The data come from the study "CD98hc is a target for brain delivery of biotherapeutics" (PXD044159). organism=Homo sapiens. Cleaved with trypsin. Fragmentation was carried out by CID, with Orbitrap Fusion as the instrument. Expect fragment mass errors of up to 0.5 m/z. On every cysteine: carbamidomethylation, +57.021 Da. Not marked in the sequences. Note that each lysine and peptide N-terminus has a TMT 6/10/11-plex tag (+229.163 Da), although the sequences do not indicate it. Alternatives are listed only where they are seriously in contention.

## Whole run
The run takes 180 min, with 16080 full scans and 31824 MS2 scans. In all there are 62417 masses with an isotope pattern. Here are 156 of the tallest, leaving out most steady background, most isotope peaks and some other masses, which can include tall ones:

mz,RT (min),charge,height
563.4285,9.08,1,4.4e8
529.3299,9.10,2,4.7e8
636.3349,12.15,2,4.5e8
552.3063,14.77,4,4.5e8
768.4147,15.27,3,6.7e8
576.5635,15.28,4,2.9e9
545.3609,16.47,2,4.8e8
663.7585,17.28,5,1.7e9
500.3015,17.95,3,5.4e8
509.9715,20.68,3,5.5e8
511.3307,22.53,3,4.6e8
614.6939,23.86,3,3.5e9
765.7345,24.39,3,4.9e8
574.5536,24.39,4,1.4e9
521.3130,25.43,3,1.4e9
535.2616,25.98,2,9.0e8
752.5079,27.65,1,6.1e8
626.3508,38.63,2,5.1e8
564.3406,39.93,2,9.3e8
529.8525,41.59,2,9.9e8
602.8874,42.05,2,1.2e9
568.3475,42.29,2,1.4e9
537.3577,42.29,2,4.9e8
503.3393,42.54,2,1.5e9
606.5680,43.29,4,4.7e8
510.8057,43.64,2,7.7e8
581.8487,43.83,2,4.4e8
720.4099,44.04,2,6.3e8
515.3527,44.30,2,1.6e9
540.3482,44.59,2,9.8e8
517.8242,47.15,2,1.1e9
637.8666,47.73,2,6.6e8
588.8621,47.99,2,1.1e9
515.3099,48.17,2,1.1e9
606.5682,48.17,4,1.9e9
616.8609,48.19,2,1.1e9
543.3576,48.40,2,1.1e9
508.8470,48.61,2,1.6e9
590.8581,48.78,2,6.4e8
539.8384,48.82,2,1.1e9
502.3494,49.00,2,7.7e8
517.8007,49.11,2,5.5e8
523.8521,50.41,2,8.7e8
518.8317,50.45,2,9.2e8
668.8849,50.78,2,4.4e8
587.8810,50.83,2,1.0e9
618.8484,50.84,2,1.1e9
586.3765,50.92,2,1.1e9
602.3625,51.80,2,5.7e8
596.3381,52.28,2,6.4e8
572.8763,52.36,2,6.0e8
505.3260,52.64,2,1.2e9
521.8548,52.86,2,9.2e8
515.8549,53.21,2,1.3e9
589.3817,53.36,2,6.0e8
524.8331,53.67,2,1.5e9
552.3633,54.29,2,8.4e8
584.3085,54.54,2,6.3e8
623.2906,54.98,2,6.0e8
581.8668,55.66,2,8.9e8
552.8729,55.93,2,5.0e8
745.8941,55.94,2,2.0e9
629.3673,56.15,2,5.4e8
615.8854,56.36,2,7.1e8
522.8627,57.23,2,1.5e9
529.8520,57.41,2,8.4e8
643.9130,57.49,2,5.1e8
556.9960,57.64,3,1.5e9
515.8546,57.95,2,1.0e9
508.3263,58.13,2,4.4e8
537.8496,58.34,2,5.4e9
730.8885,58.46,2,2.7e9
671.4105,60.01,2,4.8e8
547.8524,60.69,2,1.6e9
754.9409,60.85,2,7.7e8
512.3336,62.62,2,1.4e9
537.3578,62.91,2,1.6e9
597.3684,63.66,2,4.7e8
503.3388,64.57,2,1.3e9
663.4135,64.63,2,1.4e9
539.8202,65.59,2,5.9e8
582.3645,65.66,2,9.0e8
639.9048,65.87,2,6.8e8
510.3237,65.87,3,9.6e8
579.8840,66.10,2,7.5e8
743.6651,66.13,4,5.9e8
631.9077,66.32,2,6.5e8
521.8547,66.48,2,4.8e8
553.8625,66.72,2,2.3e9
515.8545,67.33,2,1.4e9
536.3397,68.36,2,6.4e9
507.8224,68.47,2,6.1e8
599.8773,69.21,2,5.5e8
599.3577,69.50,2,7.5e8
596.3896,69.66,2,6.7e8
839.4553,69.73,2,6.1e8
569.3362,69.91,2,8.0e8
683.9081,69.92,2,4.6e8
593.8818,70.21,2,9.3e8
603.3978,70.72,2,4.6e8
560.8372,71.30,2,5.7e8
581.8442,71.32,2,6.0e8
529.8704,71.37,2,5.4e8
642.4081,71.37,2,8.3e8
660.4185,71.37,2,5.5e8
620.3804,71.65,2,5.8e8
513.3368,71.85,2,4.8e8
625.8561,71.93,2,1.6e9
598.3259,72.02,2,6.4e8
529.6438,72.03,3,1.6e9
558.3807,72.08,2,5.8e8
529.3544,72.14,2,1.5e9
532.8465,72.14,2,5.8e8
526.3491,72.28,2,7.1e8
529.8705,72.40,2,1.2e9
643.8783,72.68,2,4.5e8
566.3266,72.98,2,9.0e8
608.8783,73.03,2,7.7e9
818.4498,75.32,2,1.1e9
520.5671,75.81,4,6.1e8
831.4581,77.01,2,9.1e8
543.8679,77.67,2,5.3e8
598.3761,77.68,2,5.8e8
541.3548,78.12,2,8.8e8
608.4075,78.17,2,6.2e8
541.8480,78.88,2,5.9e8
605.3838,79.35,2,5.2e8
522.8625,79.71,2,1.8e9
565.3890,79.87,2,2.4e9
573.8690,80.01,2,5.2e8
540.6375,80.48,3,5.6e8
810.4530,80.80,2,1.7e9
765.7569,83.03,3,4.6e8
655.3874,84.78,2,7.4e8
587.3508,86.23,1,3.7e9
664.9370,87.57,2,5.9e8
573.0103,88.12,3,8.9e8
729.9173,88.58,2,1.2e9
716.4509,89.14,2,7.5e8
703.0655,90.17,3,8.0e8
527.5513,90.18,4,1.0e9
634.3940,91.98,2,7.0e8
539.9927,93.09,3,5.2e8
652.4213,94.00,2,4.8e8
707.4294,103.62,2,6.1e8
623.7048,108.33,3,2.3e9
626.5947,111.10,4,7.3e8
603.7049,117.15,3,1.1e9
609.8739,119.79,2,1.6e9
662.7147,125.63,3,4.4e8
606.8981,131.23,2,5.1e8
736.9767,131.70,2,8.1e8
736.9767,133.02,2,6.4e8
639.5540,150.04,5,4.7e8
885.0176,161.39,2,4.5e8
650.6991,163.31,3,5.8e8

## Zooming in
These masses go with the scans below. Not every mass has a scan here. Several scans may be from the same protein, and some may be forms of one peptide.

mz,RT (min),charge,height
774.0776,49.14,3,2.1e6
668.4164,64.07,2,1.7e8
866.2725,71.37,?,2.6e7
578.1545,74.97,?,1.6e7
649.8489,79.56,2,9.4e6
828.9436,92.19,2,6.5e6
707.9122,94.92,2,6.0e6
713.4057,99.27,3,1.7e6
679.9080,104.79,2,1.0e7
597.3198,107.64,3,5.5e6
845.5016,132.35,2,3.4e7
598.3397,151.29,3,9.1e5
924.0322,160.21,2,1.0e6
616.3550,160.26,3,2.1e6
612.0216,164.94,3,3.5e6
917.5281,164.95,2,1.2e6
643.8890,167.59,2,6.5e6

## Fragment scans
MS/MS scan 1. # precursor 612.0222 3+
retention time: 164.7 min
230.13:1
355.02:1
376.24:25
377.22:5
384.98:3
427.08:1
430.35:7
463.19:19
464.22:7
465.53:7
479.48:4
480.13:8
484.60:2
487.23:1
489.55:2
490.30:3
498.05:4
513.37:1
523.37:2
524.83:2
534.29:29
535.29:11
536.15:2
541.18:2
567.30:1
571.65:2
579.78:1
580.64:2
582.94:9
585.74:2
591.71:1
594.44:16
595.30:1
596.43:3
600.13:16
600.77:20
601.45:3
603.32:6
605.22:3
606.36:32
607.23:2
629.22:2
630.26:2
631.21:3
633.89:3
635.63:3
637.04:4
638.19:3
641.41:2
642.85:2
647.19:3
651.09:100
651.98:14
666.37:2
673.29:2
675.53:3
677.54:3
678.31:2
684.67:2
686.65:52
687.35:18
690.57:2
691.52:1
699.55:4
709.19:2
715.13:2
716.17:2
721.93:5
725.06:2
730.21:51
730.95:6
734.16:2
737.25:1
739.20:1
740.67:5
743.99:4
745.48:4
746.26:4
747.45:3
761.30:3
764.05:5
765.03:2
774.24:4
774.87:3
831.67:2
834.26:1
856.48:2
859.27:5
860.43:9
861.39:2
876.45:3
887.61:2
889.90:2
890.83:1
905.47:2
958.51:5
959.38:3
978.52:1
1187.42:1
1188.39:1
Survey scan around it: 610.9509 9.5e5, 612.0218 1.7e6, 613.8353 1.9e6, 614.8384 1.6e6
Peptide candidates: {"NSMIALVDNLASK": "secure"}
Explained peaks: {"y1": 376.24, "y1 13C": 377.22, "y2": 463.19, "y2 13C": 464.22, "b7²⁺": 480.13, "y3": 534.29, "y3 13C": 535.29, "b9²⁺": 594.44, "p-H2O³⁺": 606.36, "y10²⁺": 637.04, "b10²⁺": 651.09, "b11²⁺": 686.65, "b12²⁺": 730.21, "y6": 876.45, "b7": 958.51, "b7 13C": 959.38}

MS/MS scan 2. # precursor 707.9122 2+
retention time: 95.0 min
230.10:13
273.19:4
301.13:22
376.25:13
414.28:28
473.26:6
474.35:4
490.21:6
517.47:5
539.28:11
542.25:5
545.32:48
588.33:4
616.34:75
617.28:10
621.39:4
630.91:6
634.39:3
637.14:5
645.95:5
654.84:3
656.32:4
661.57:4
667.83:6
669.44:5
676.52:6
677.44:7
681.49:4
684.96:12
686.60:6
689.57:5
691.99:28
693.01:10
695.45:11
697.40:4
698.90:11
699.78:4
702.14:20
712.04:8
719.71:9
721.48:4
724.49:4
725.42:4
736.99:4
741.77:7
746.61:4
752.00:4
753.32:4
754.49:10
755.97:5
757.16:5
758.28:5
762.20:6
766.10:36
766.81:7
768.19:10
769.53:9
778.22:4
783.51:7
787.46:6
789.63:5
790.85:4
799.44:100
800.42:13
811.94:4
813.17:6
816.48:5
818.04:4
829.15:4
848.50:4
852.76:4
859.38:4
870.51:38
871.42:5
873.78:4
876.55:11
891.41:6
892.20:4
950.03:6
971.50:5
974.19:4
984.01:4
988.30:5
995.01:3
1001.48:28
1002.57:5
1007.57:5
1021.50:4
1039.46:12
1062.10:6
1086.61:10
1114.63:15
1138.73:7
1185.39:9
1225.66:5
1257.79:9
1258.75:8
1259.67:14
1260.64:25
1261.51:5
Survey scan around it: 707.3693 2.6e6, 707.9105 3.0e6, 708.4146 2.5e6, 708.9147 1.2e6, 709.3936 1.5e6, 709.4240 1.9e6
Peptide candidates: {"ALMAPYYK": "secure"}
Explained peaks: {"a1": 273.19, "b1": 301.13, "y1": 376.25, "b2": 414.28, "y2": 539.28, "b3": 545.32, "a4": 588.33, "b4": 616.34, "b4 13C": 617.28, "b5-H2O": 695.45, "p-H2O²⁺": 698.90, "y4": 799.44, "y4 13C": 800.42, "a6": 848.50, "y5": 870.51, "y5 13C": 871.42, "b6": 876.55, "y6": 1001.48, "y6 13C": 1002.57, "b7-H2O": 1021.50, "b7": 1039.46, "y7": 1114.63}

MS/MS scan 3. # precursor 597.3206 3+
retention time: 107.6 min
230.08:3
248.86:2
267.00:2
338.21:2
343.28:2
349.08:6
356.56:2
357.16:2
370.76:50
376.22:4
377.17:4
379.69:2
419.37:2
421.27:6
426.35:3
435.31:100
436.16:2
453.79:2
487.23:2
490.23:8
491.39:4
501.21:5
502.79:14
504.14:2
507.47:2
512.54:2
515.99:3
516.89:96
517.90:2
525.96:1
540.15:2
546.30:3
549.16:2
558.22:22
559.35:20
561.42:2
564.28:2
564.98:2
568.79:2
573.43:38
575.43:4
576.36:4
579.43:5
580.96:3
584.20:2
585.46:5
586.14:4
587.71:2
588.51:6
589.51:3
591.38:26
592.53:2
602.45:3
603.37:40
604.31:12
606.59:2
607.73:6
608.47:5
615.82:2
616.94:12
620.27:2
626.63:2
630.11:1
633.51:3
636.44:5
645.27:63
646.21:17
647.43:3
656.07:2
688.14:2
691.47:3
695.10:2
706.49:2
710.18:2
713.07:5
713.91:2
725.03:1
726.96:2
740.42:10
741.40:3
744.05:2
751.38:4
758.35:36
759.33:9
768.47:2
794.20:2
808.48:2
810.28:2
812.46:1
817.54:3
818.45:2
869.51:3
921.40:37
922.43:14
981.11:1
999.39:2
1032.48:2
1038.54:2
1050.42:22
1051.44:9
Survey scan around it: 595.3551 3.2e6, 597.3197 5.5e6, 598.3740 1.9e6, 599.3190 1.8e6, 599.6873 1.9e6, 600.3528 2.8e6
Peptide candidates: {"LFIHEYISGYYR": "secure"}
Explained peaks: {"b4²⁺ or y6-H2O²⁺": 370.76, "b5²⁺": 435.31, "b2": 490.23, "y3": 501.21, "b6²⁺": 516.89, "y4": 558.22, "b7²⁺": 573.43, "a3": 575.43, "p-H2O³⁺": 591.38, "b3": 603.37, "b3 13C": 604.31, "b8²⁺": 616.94, "y5": 645.27, "y5 13C": 646.21, "b4": 740.42, "b4 13C": 741.40, "y6": 758.35, "y6 13C": 759.33, "b5": 869.51, "y7": 921.40, "y7 13C": 922.43, "y8": 1050.42, "y8 13C": 1051.44}

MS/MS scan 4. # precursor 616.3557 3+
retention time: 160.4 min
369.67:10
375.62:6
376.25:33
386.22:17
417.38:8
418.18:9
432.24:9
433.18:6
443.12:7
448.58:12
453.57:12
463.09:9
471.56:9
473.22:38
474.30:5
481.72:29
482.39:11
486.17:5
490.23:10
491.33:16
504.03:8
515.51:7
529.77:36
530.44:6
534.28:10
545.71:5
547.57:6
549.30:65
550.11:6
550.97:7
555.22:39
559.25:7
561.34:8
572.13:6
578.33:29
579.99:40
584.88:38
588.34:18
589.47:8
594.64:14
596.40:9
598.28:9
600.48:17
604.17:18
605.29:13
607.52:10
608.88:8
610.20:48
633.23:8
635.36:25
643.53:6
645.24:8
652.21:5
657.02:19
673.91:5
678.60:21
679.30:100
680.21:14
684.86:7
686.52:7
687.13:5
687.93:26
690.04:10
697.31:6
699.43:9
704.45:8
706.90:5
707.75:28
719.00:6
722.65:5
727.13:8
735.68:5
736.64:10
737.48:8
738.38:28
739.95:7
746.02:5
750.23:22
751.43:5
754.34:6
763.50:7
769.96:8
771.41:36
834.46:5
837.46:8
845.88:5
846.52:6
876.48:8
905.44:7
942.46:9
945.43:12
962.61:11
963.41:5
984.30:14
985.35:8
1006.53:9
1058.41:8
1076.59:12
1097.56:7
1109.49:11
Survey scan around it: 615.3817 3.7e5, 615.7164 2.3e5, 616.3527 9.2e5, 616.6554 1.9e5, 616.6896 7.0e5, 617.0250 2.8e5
Peptide candidates: {"PIPILAAGFCSDK": "secure"}
Explained peaks: {"y1": 376.25, "b7²⁺": 453.57, "b8²⁺": 481.72, "y2": 491.33, "b9²⁺": 555.22, "y3-NH3": 561.34, "y3": 578.33, "b10²⁺": 635.36, "b11²⁺": 679.30, "y11²⁺": 704.45, "b12²⁺": 736.64, "y4": 738.38, "b5": 763.50, "b6": 834.46, "y6": 942.46, "b8": 962.61, "b8 13C": 963.41}

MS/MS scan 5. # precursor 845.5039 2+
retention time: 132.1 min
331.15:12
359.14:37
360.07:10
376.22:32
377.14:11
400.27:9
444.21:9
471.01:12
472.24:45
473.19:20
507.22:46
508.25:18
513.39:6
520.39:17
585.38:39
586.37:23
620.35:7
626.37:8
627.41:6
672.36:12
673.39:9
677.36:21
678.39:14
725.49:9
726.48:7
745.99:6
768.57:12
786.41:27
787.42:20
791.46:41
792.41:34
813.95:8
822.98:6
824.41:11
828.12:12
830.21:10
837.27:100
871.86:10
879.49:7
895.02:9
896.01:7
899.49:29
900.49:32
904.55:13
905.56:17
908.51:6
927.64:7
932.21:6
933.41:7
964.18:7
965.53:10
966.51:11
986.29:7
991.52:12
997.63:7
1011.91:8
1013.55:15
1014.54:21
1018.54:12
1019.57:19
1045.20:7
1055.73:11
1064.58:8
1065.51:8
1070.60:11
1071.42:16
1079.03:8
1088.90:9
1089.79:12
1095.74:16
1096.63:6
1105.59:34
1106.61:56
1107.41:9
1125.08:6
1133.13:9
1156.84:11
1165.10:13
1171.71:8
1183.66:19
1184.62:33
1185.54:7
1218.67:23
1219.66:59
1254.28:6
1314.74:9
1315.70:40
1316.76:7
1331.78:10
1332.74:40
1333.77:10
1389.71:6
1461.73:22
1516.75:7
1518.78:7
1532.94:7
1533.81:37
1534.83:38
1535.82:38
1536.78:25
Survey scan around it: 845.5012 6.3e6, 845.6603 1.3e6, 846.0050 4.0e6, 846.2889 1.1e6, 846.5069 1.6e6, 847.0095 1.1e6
Peptide candidates: {"EILSNINGIMK": "secure"}
Explained peaks: {"a1": 331.15, "b1": 359.14, "b1 13C": 360.07, "y1": 376.22, "y1 13C": 377.14, "a2": 444.21, "b2": 472.24, "y2": 507.22, "y2 13C": 508.25, "b3": 585.38, "y3": 620.35, "b4": 672.36, "y4": 677.36, "b5": 786.41, "y5": 791.46, "p-NH3²⁺": 837.27, "b6": 899.49, "y6": 904.55, "b7": 1013.55, "y7": 1018.54, "b8": 1070.60, "y8": 1105.59, "b9": 1183.66, "y9": 1218.67, "b10 or y10-NH3": 1314.74, "y10": 1331.78}

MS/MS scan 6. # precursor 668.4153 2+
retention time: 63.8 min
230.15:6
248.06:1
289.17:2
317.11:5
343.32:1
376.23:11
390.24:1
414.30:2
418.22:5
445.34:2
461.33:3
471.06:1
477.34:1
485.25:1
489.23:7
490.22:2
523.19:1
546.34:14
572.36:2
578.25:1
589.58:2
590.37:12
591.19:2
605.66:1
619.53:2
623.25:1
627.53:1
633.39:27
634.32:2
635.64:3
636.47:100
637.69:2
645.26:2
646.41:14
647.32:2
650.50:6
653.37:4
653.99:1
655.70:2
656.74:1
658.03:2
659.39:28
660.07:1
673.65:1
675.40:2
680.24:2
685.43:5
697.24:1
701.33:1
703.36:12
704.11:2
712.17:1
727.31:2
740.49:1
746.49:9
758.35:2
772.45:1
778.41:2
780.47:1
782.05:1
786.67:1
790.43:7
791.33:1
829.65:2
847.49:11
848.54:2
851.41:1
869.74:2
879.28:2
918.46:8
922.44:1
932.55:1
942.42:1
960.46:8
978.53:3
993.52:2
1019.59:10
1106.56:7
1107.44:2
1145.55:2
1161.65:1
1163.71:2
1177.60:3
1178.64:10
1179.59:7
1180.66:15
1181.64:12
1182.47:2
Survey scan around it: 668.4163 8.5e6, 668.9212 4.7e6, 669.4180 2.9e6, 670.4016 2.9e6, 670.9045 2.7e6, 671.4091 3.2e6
Peptide candidates: unknown

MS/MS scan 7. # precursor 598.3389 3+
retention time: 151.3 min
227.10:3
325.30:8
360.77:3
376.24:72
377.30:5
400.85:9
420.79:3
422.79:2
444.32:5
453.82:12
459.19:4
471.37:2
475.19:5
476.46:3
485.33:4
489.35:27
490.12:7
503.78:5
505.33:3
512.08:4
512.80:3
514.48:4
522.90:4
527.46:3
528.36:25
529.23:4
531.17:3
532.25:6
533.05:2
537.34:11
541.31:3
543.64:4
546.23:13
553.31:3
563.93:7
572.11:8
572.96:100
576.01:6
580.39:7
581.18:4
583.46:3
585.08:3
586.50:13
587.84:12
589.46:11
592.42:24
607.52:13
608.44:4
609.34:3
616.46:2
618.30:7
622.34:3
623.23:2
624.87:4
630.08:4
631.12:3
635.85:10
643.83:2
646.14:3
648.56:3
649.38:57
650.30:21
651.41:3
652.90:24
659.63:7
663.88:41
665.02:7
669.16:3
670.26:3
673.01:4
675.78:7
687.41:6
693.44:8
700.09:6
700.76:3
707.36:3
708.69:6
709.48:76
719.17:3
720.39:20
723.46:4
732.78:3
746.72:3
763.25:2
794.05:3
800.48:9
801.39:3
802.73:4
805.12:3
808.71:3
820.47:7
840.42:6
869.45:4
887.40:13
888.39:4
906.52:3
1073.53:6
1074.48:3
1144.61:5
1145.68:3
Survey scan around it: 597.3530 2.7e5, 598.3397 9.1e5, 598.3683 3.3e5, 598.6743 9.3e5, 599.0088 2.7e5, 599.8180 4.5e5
Peptide candidates: {"EGLSALSWACLK": "secure"}
Explained peaks: {"y3²⁺": 325.30, "y1": 376.24, "y1 13C": 377.30, "b6²⁺": 400.85, "y5²⁺": 453.82, "y2-H2O": 471.37, "y2": 489.35, "b8-H2O²⁺": 528.36, "b8²⁺": 537.34, "b9²⁺": 572.96, "y8²⁺": 589.46, "p-H2O³⁺": 592.42, "y3": 649.38, "y3 13C": 650.30, "b10²⁺": 652.90, "b5": 687.41, "b11²⁺": 709.48, "y4": 720.39, "b6": 800.48, "b6 13C": 801.39, "b7": 887.40, "b7 13C": 888.39, "y5": 906.52, "b8": 1073.53, "b8 13C": 1074.48, "b9": 1144.61, "b9 13C": 1145.68}

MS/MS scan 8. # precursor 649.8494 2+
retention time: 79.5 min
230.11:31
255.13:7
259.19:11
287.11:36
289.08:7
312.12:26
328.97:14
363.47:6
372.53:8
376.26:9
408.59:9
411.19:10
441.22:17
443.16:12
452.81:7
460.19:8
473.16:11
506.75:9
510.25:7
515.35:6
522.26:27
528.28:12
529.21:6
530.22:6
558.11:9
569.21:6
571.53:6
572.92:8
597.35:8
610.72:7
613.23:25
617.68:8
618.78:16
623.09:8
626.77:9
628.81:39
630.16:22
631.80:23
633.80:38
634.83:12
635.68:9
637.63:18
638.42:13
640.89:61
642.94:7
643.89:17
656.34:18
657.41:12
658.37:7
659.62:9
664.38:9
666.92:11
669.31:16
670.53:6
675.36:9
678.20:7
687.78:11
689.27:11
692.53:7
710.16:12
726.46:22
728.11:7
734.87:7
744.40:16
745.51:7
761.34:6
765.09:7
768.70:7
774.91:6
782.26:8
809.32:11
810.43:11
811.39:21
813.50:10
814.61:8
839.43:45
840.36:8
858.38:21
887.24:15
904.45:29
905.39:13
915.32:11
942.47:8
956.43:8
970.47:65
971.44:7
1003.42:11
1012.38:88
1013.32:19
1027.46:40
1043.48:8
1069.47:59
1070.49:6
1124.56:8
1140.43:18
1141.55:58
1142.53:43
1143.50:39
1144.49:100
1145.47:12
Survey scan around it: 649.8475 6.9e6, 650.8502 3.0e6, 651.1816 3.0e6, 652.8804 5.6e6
Peptide candidates: {"GPGPMGLMGPR": "secure"}
Explained peaks: {"y2-NH3": 255.13, "a1": 259.19, "b1": 287.11, "y3-NH3": 312.12, "b3": 441.22, "y4-NH3": 443.16, "y4": 460.19, "y10²⁺": 506.75, "a4": 510.25, "y6-NH3": 613.23, "y6": 630.16, "p-H2O²⁺": 640.89, "b5": 669.31, "b6": 726.46, "y7": 761.34, "b7": 839.43, "y8": 858.38, "y9": 915.32, "a8": 942.47, "b8": 970.47, "b8 13C": 971.44, "y10": 1012.38, "y10 13C": 1013.32, "b9": 1027.46, "b10": 1124.56}

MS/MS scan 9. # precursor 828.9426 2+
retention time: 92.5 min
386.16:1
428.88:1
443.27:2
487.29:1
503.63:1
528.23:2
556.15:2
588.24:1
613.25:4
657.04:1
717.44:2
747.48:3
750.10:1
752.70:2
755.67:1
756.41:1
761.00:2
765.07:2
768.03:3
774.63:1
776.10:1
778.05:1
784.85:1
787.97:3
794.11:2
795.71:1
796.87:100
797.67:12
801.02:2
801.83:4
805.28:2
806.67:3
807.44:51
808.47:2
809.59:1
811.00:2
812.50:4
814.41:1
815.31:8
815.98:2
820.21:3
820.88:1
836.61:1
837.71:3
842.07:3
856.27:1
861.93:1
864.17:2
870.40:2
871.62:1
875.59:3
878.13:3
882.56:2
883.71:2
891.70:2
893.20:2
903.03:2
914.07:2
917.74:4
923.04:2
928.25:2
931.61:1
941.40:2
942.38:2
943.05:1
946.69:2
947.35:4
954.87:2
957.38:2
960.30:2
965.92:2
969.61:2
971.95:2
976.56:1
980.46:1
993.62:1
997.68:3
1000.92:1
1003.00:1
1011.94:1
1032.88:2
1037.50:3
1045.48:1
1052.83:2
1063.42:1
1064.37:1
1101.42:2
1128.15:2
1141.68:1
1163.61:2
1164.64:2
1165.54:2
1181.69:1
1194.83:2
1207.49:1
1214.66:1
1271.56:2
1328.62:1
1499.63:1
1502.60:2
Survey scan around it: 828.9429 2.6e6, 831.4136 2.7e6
Peptide candidates: {"GVGLGPGPM(+15.99)GLM(+15.99)GPR": "probable"}
Explained peaks: {"b3": 443.27, "a4": 528.23, "b4": 556.15, "b5": 613.25, "y9": 947.35, "b11-H2O": 1163.61, "y13": 1271.56}

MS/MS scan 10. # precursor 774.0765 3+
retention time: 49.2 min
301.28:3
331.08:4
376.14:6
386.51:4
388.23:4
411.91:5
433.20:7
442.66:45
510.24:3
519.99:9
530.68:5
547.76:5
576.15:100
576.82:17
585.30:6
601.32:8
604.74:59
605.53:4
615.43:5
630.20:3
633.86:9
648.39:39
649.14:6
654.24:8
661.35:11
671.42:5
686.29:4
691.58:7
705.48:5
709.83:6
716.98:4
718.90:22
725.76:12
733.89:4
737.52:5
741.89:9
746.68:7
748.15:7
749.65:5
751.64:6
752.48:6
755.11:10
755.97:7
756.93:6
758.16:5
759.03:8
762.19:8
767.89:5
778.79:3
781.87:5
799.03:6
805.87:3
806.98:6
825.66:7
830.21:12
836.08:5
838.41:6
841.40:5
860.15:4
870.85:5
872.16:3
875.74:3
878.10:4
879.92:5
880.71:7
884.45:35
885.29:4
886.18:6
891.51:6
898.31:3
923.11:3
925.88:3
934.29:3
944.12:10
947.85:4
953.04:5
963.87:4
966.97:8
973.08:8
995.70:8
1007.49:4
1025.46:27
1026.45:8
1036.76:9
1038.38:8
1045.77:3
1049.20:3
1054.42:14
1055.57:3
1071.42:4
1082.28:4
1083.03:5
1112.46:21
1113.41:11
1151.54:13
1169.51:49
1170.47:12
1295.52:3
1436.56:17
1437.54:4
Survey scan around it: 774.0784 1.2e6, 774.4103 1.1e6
Peptide candidates: {"TGP(+15.99)P(+15.99)GPSGISGPP(+15.99)GP(+15.99)P(+15.99)GPAGK": "favoured"}
Explained peaks: {"b1": 331.08, "y1": 376.14, "b2": 388.23, "y2": 433.20, "y7²⁺": 442.66, "y10²⁺": 576.15, "y4": 601.32, "y11²⁺": 604.74, "b12²⁺": 633.86, "y12²⁺": 648.39, "b5": 671.42, "b14²⁺": 718.90, "y7": 884.45, "y7 13C": 885.29, "y19²⁺": 966.97, "y20²⁺": 995.70, "b9-H2O": 1007.49, "b9": 1025.46, "b9 13C": 1026.45, "y9": 1054.42, "y9 13C": 1055.57, "b10": 1112.46, "b10 13C": 1113.41, "y10": 1151.54, "b11": 1169.51, "b11 13C": 1170.47, "y12": 1295.52, "b14": 1436.56, "b14 13C": 1437.54}

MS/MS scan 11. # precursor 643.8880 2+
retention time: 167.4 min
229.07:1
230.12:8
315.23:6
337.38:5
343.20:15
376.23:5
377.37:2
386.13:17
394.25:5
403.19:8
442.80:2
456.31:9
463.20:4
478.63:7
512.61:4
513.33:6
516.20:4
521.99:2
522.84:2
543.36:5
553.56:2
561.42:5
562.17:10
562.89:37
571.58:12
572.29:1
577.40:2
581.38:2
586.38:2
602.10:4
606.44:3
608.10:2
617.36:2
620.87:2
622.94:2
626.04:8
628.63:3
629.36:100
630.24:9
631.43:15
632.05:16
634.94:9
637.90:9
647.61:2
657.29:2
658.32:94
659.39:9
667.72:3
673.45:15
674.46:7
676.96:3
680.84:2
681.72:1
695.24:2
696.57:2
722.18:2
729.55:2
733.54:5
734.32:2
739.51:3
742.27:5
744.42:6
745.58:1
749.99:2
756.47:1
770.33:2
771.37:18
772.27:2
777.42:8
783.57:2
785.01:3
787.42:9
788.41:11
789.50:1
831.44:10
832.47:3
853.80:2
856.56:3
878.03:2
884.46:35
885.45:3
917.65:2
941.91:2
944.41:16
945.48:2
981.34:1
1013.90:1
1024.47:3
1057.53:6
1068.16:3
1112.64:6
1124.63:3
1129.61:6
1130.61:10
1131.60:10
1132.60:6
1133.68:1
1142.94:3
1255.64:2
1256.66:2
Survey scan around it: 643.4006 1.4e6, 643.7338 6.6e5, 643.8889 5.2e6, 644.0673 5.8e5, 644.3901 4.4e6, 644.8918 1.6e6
Peptide candidates: {"LLSDLLPMR": "secure"}
Explained peaks: {"b1": 343.20, "y3-NH3": 386.13, "y3": 403.19, "b2": 456.31, "y4": 516.20, "b3": 543.36, "y5": 629.36, "y5 13C": 630.24, "p-H2O²⁺": 634.94, "b4": 658.32, "b4 13C": 659.39, "y6": 744.42, "y6 13C": 745.58, "b5": 771.37, "b5 13C": 772.27, "y7": 831.44, "y7 13C": 832.47, "a6": 856.56, "b6": 884.46, "b6 13C": 885.45, "y8": 944.41, "y8 13C": 945.48, "b8": 1112.64}

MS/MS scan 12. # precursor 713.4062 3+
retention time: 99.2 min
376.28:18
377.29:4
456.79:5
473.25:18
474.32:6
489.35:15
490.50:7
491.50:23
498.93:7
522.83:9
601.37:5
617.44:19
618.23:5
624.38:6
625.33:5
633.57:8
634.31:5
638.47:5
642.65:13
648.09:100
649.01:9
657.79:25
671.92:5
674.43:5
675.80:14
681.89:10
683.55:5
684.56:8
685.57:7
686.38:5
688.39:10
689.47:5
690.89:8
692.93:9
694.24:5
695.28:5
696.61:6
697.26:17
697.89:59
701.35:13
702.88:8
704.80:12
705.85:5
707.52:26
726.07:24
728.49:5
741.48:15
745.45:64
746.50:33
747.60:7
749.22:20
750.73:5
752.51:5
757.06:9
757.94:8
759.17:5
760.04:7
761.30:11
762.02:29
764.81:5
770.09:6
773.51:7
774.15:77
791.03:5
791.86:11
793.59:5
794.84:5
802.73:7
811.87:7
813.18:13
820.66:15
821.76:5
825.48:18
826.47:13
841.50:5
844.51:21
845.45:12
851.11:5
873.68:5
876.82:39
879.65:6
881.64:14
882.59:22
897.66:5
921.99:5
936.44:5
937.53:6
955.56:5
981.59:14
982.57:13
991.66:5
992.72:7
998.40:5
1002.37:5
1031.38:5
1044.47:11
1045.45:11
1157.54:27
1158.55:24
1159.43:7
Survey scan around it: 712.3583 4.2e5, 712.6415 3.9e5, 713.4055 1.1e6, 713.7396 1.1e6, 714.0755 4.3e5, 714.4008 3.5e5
Peptide candidates: {"SLSSYNYIHVGAQLK": "secure"}
Explained peaks: {"y1": 376.28, "y1 13C": 377.29, "y2": 489.35, "y7²⁺": 491.50, "b7²⁺": 522.83, "y3": 617.44, "b9²⁺": 648.09, "y4 or b10-H2O²⁺": 688.39, "b10²⁺": 697.26, "p-H2O³⁺": 707.52, "b11²⁺": 726.07, "y5": 745.45, "y5 13C": 746.50, "b12²⁺": 761.30, "b13²⁺": 825.48, "y6": 844.51, "y6 13C": 845.45, "y7": 981.59, "b7": 1044.47, "b8": 1157.54, "b8 13C": 1158.55}

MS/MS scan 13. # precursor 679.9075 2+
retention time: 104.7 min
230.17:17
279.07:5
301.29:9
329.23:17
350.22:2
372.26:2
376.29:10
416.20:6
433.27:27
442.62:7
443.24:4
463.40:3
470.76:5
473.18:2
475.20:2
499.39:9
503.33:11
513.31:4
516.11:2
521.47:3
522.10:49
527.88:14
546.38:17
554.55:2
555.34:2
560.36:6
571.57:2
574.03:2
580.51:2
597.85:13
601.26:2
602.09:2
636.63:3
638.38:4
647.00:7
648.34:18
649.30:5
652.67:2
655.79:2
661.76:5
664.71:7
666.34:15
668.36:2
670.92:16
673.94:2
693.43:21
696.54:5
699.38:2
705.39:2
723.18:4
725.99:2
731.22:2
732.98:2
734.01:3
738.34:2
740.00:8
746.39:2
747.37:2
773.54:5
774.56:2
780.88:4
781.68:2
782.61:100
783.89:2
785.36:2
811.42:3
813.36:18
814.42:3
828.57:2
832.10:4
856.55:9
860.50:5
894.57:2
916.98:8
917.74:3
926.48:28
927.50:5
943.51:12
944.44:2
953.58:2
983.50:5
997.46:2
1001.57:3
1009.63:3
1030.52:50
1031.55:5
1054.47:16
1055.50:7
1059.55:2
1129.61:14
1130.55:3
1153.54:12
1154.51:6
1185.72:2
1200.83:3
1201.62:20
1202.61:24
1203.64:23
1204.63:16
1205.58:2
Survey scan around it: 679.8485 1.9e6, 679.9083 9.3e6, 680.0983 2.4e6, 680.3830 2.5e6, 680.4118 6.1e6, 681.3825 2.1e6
Peptide candidates: {"VSSYFLGK": "secure"}
Explained peaks: {"a1": 301.29, "b1": 329.23, "y1": 376.29, "y2": 433.27, "a3": 475.20, "b3": 503.33, "y3": 546.38, "a4": 638.38, "b4-H2O": 648.34, "b4-H2O 13C": 649.30, "b4": 666.34, "p-H2O²⁺": 670.92, "y4": 693.43, "b5": 813.36, "b5 13C": 814.42, "y5": 856.55, "b6": 926.48, "b6 13C": 927.50, "y6": 943.51, "y6 13C": 944.44, "b7": 983.50, "y7": 1030.52, "y7 13C": 1031.55}

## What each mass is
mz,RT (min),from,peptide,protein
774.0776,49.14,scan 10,TGP(+15.99)P(+15.99)GPSGISGPP(+15.99)GP(+15.99)P(+15.99)GPAGK (uncertain),"COL1A2, if the peptide is right"
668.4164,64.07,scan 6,not assigned,-
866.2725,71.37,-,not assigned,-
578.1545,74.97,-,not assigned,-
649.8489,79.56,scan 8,GPGPMGLMGPR,COL1A2
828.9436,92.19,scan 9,GVGLGPGPM(+15.99)GLM(+15.99)GPR,COL1A2
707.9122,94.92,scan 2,ALMAPYYK,MMP28
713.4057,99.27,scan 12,SLSSYNYIHVGAQLK,MYO1D
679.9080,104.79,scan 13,VSSYFLGK,ABCG2
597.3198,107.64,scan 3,LFIHEYISGYYR,ABCG2
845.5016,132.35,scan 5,EILSNINGIMK,ABCG2
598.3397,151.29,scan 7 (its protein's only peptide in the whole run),EGLSALSWACLK,TANC1 (rests on one peptide)
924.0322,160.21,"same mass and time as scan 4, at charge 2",PIPILAAGFCSDK,WDR43
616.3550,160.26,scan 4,PIPILAAGFCSDK,WDR43
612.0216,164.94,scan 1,NSMIALVDNLASK,MYO1D
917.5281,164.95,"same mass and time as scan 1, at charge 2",NSMIALVDNLASK,MYO1D
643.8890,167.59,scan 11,LLSDLLPMR,ABCG2

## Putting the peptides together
- Scans 1 and 12: 2 peptides of Unconventional myosin-Id (MYO1D, O94832). These scans cover residues 224-238 and 570-582 of its 1006 residues.
- Scans 3, 5, 11 and 13: 4 peptides of Broad substrate specificity ATP-binding cassette transporter ABCG2 (ABCG2, Q9UNQ0). These scans cover residues 62-72 and 454-482 of its 655 residues.
- Scans 8 and 9: 2 peptides of Collagen alpha-2(I) chain (COL1A2, P08123). These scans cover residues 85-99 of its 1366 residues. Scan 10 may belong here too.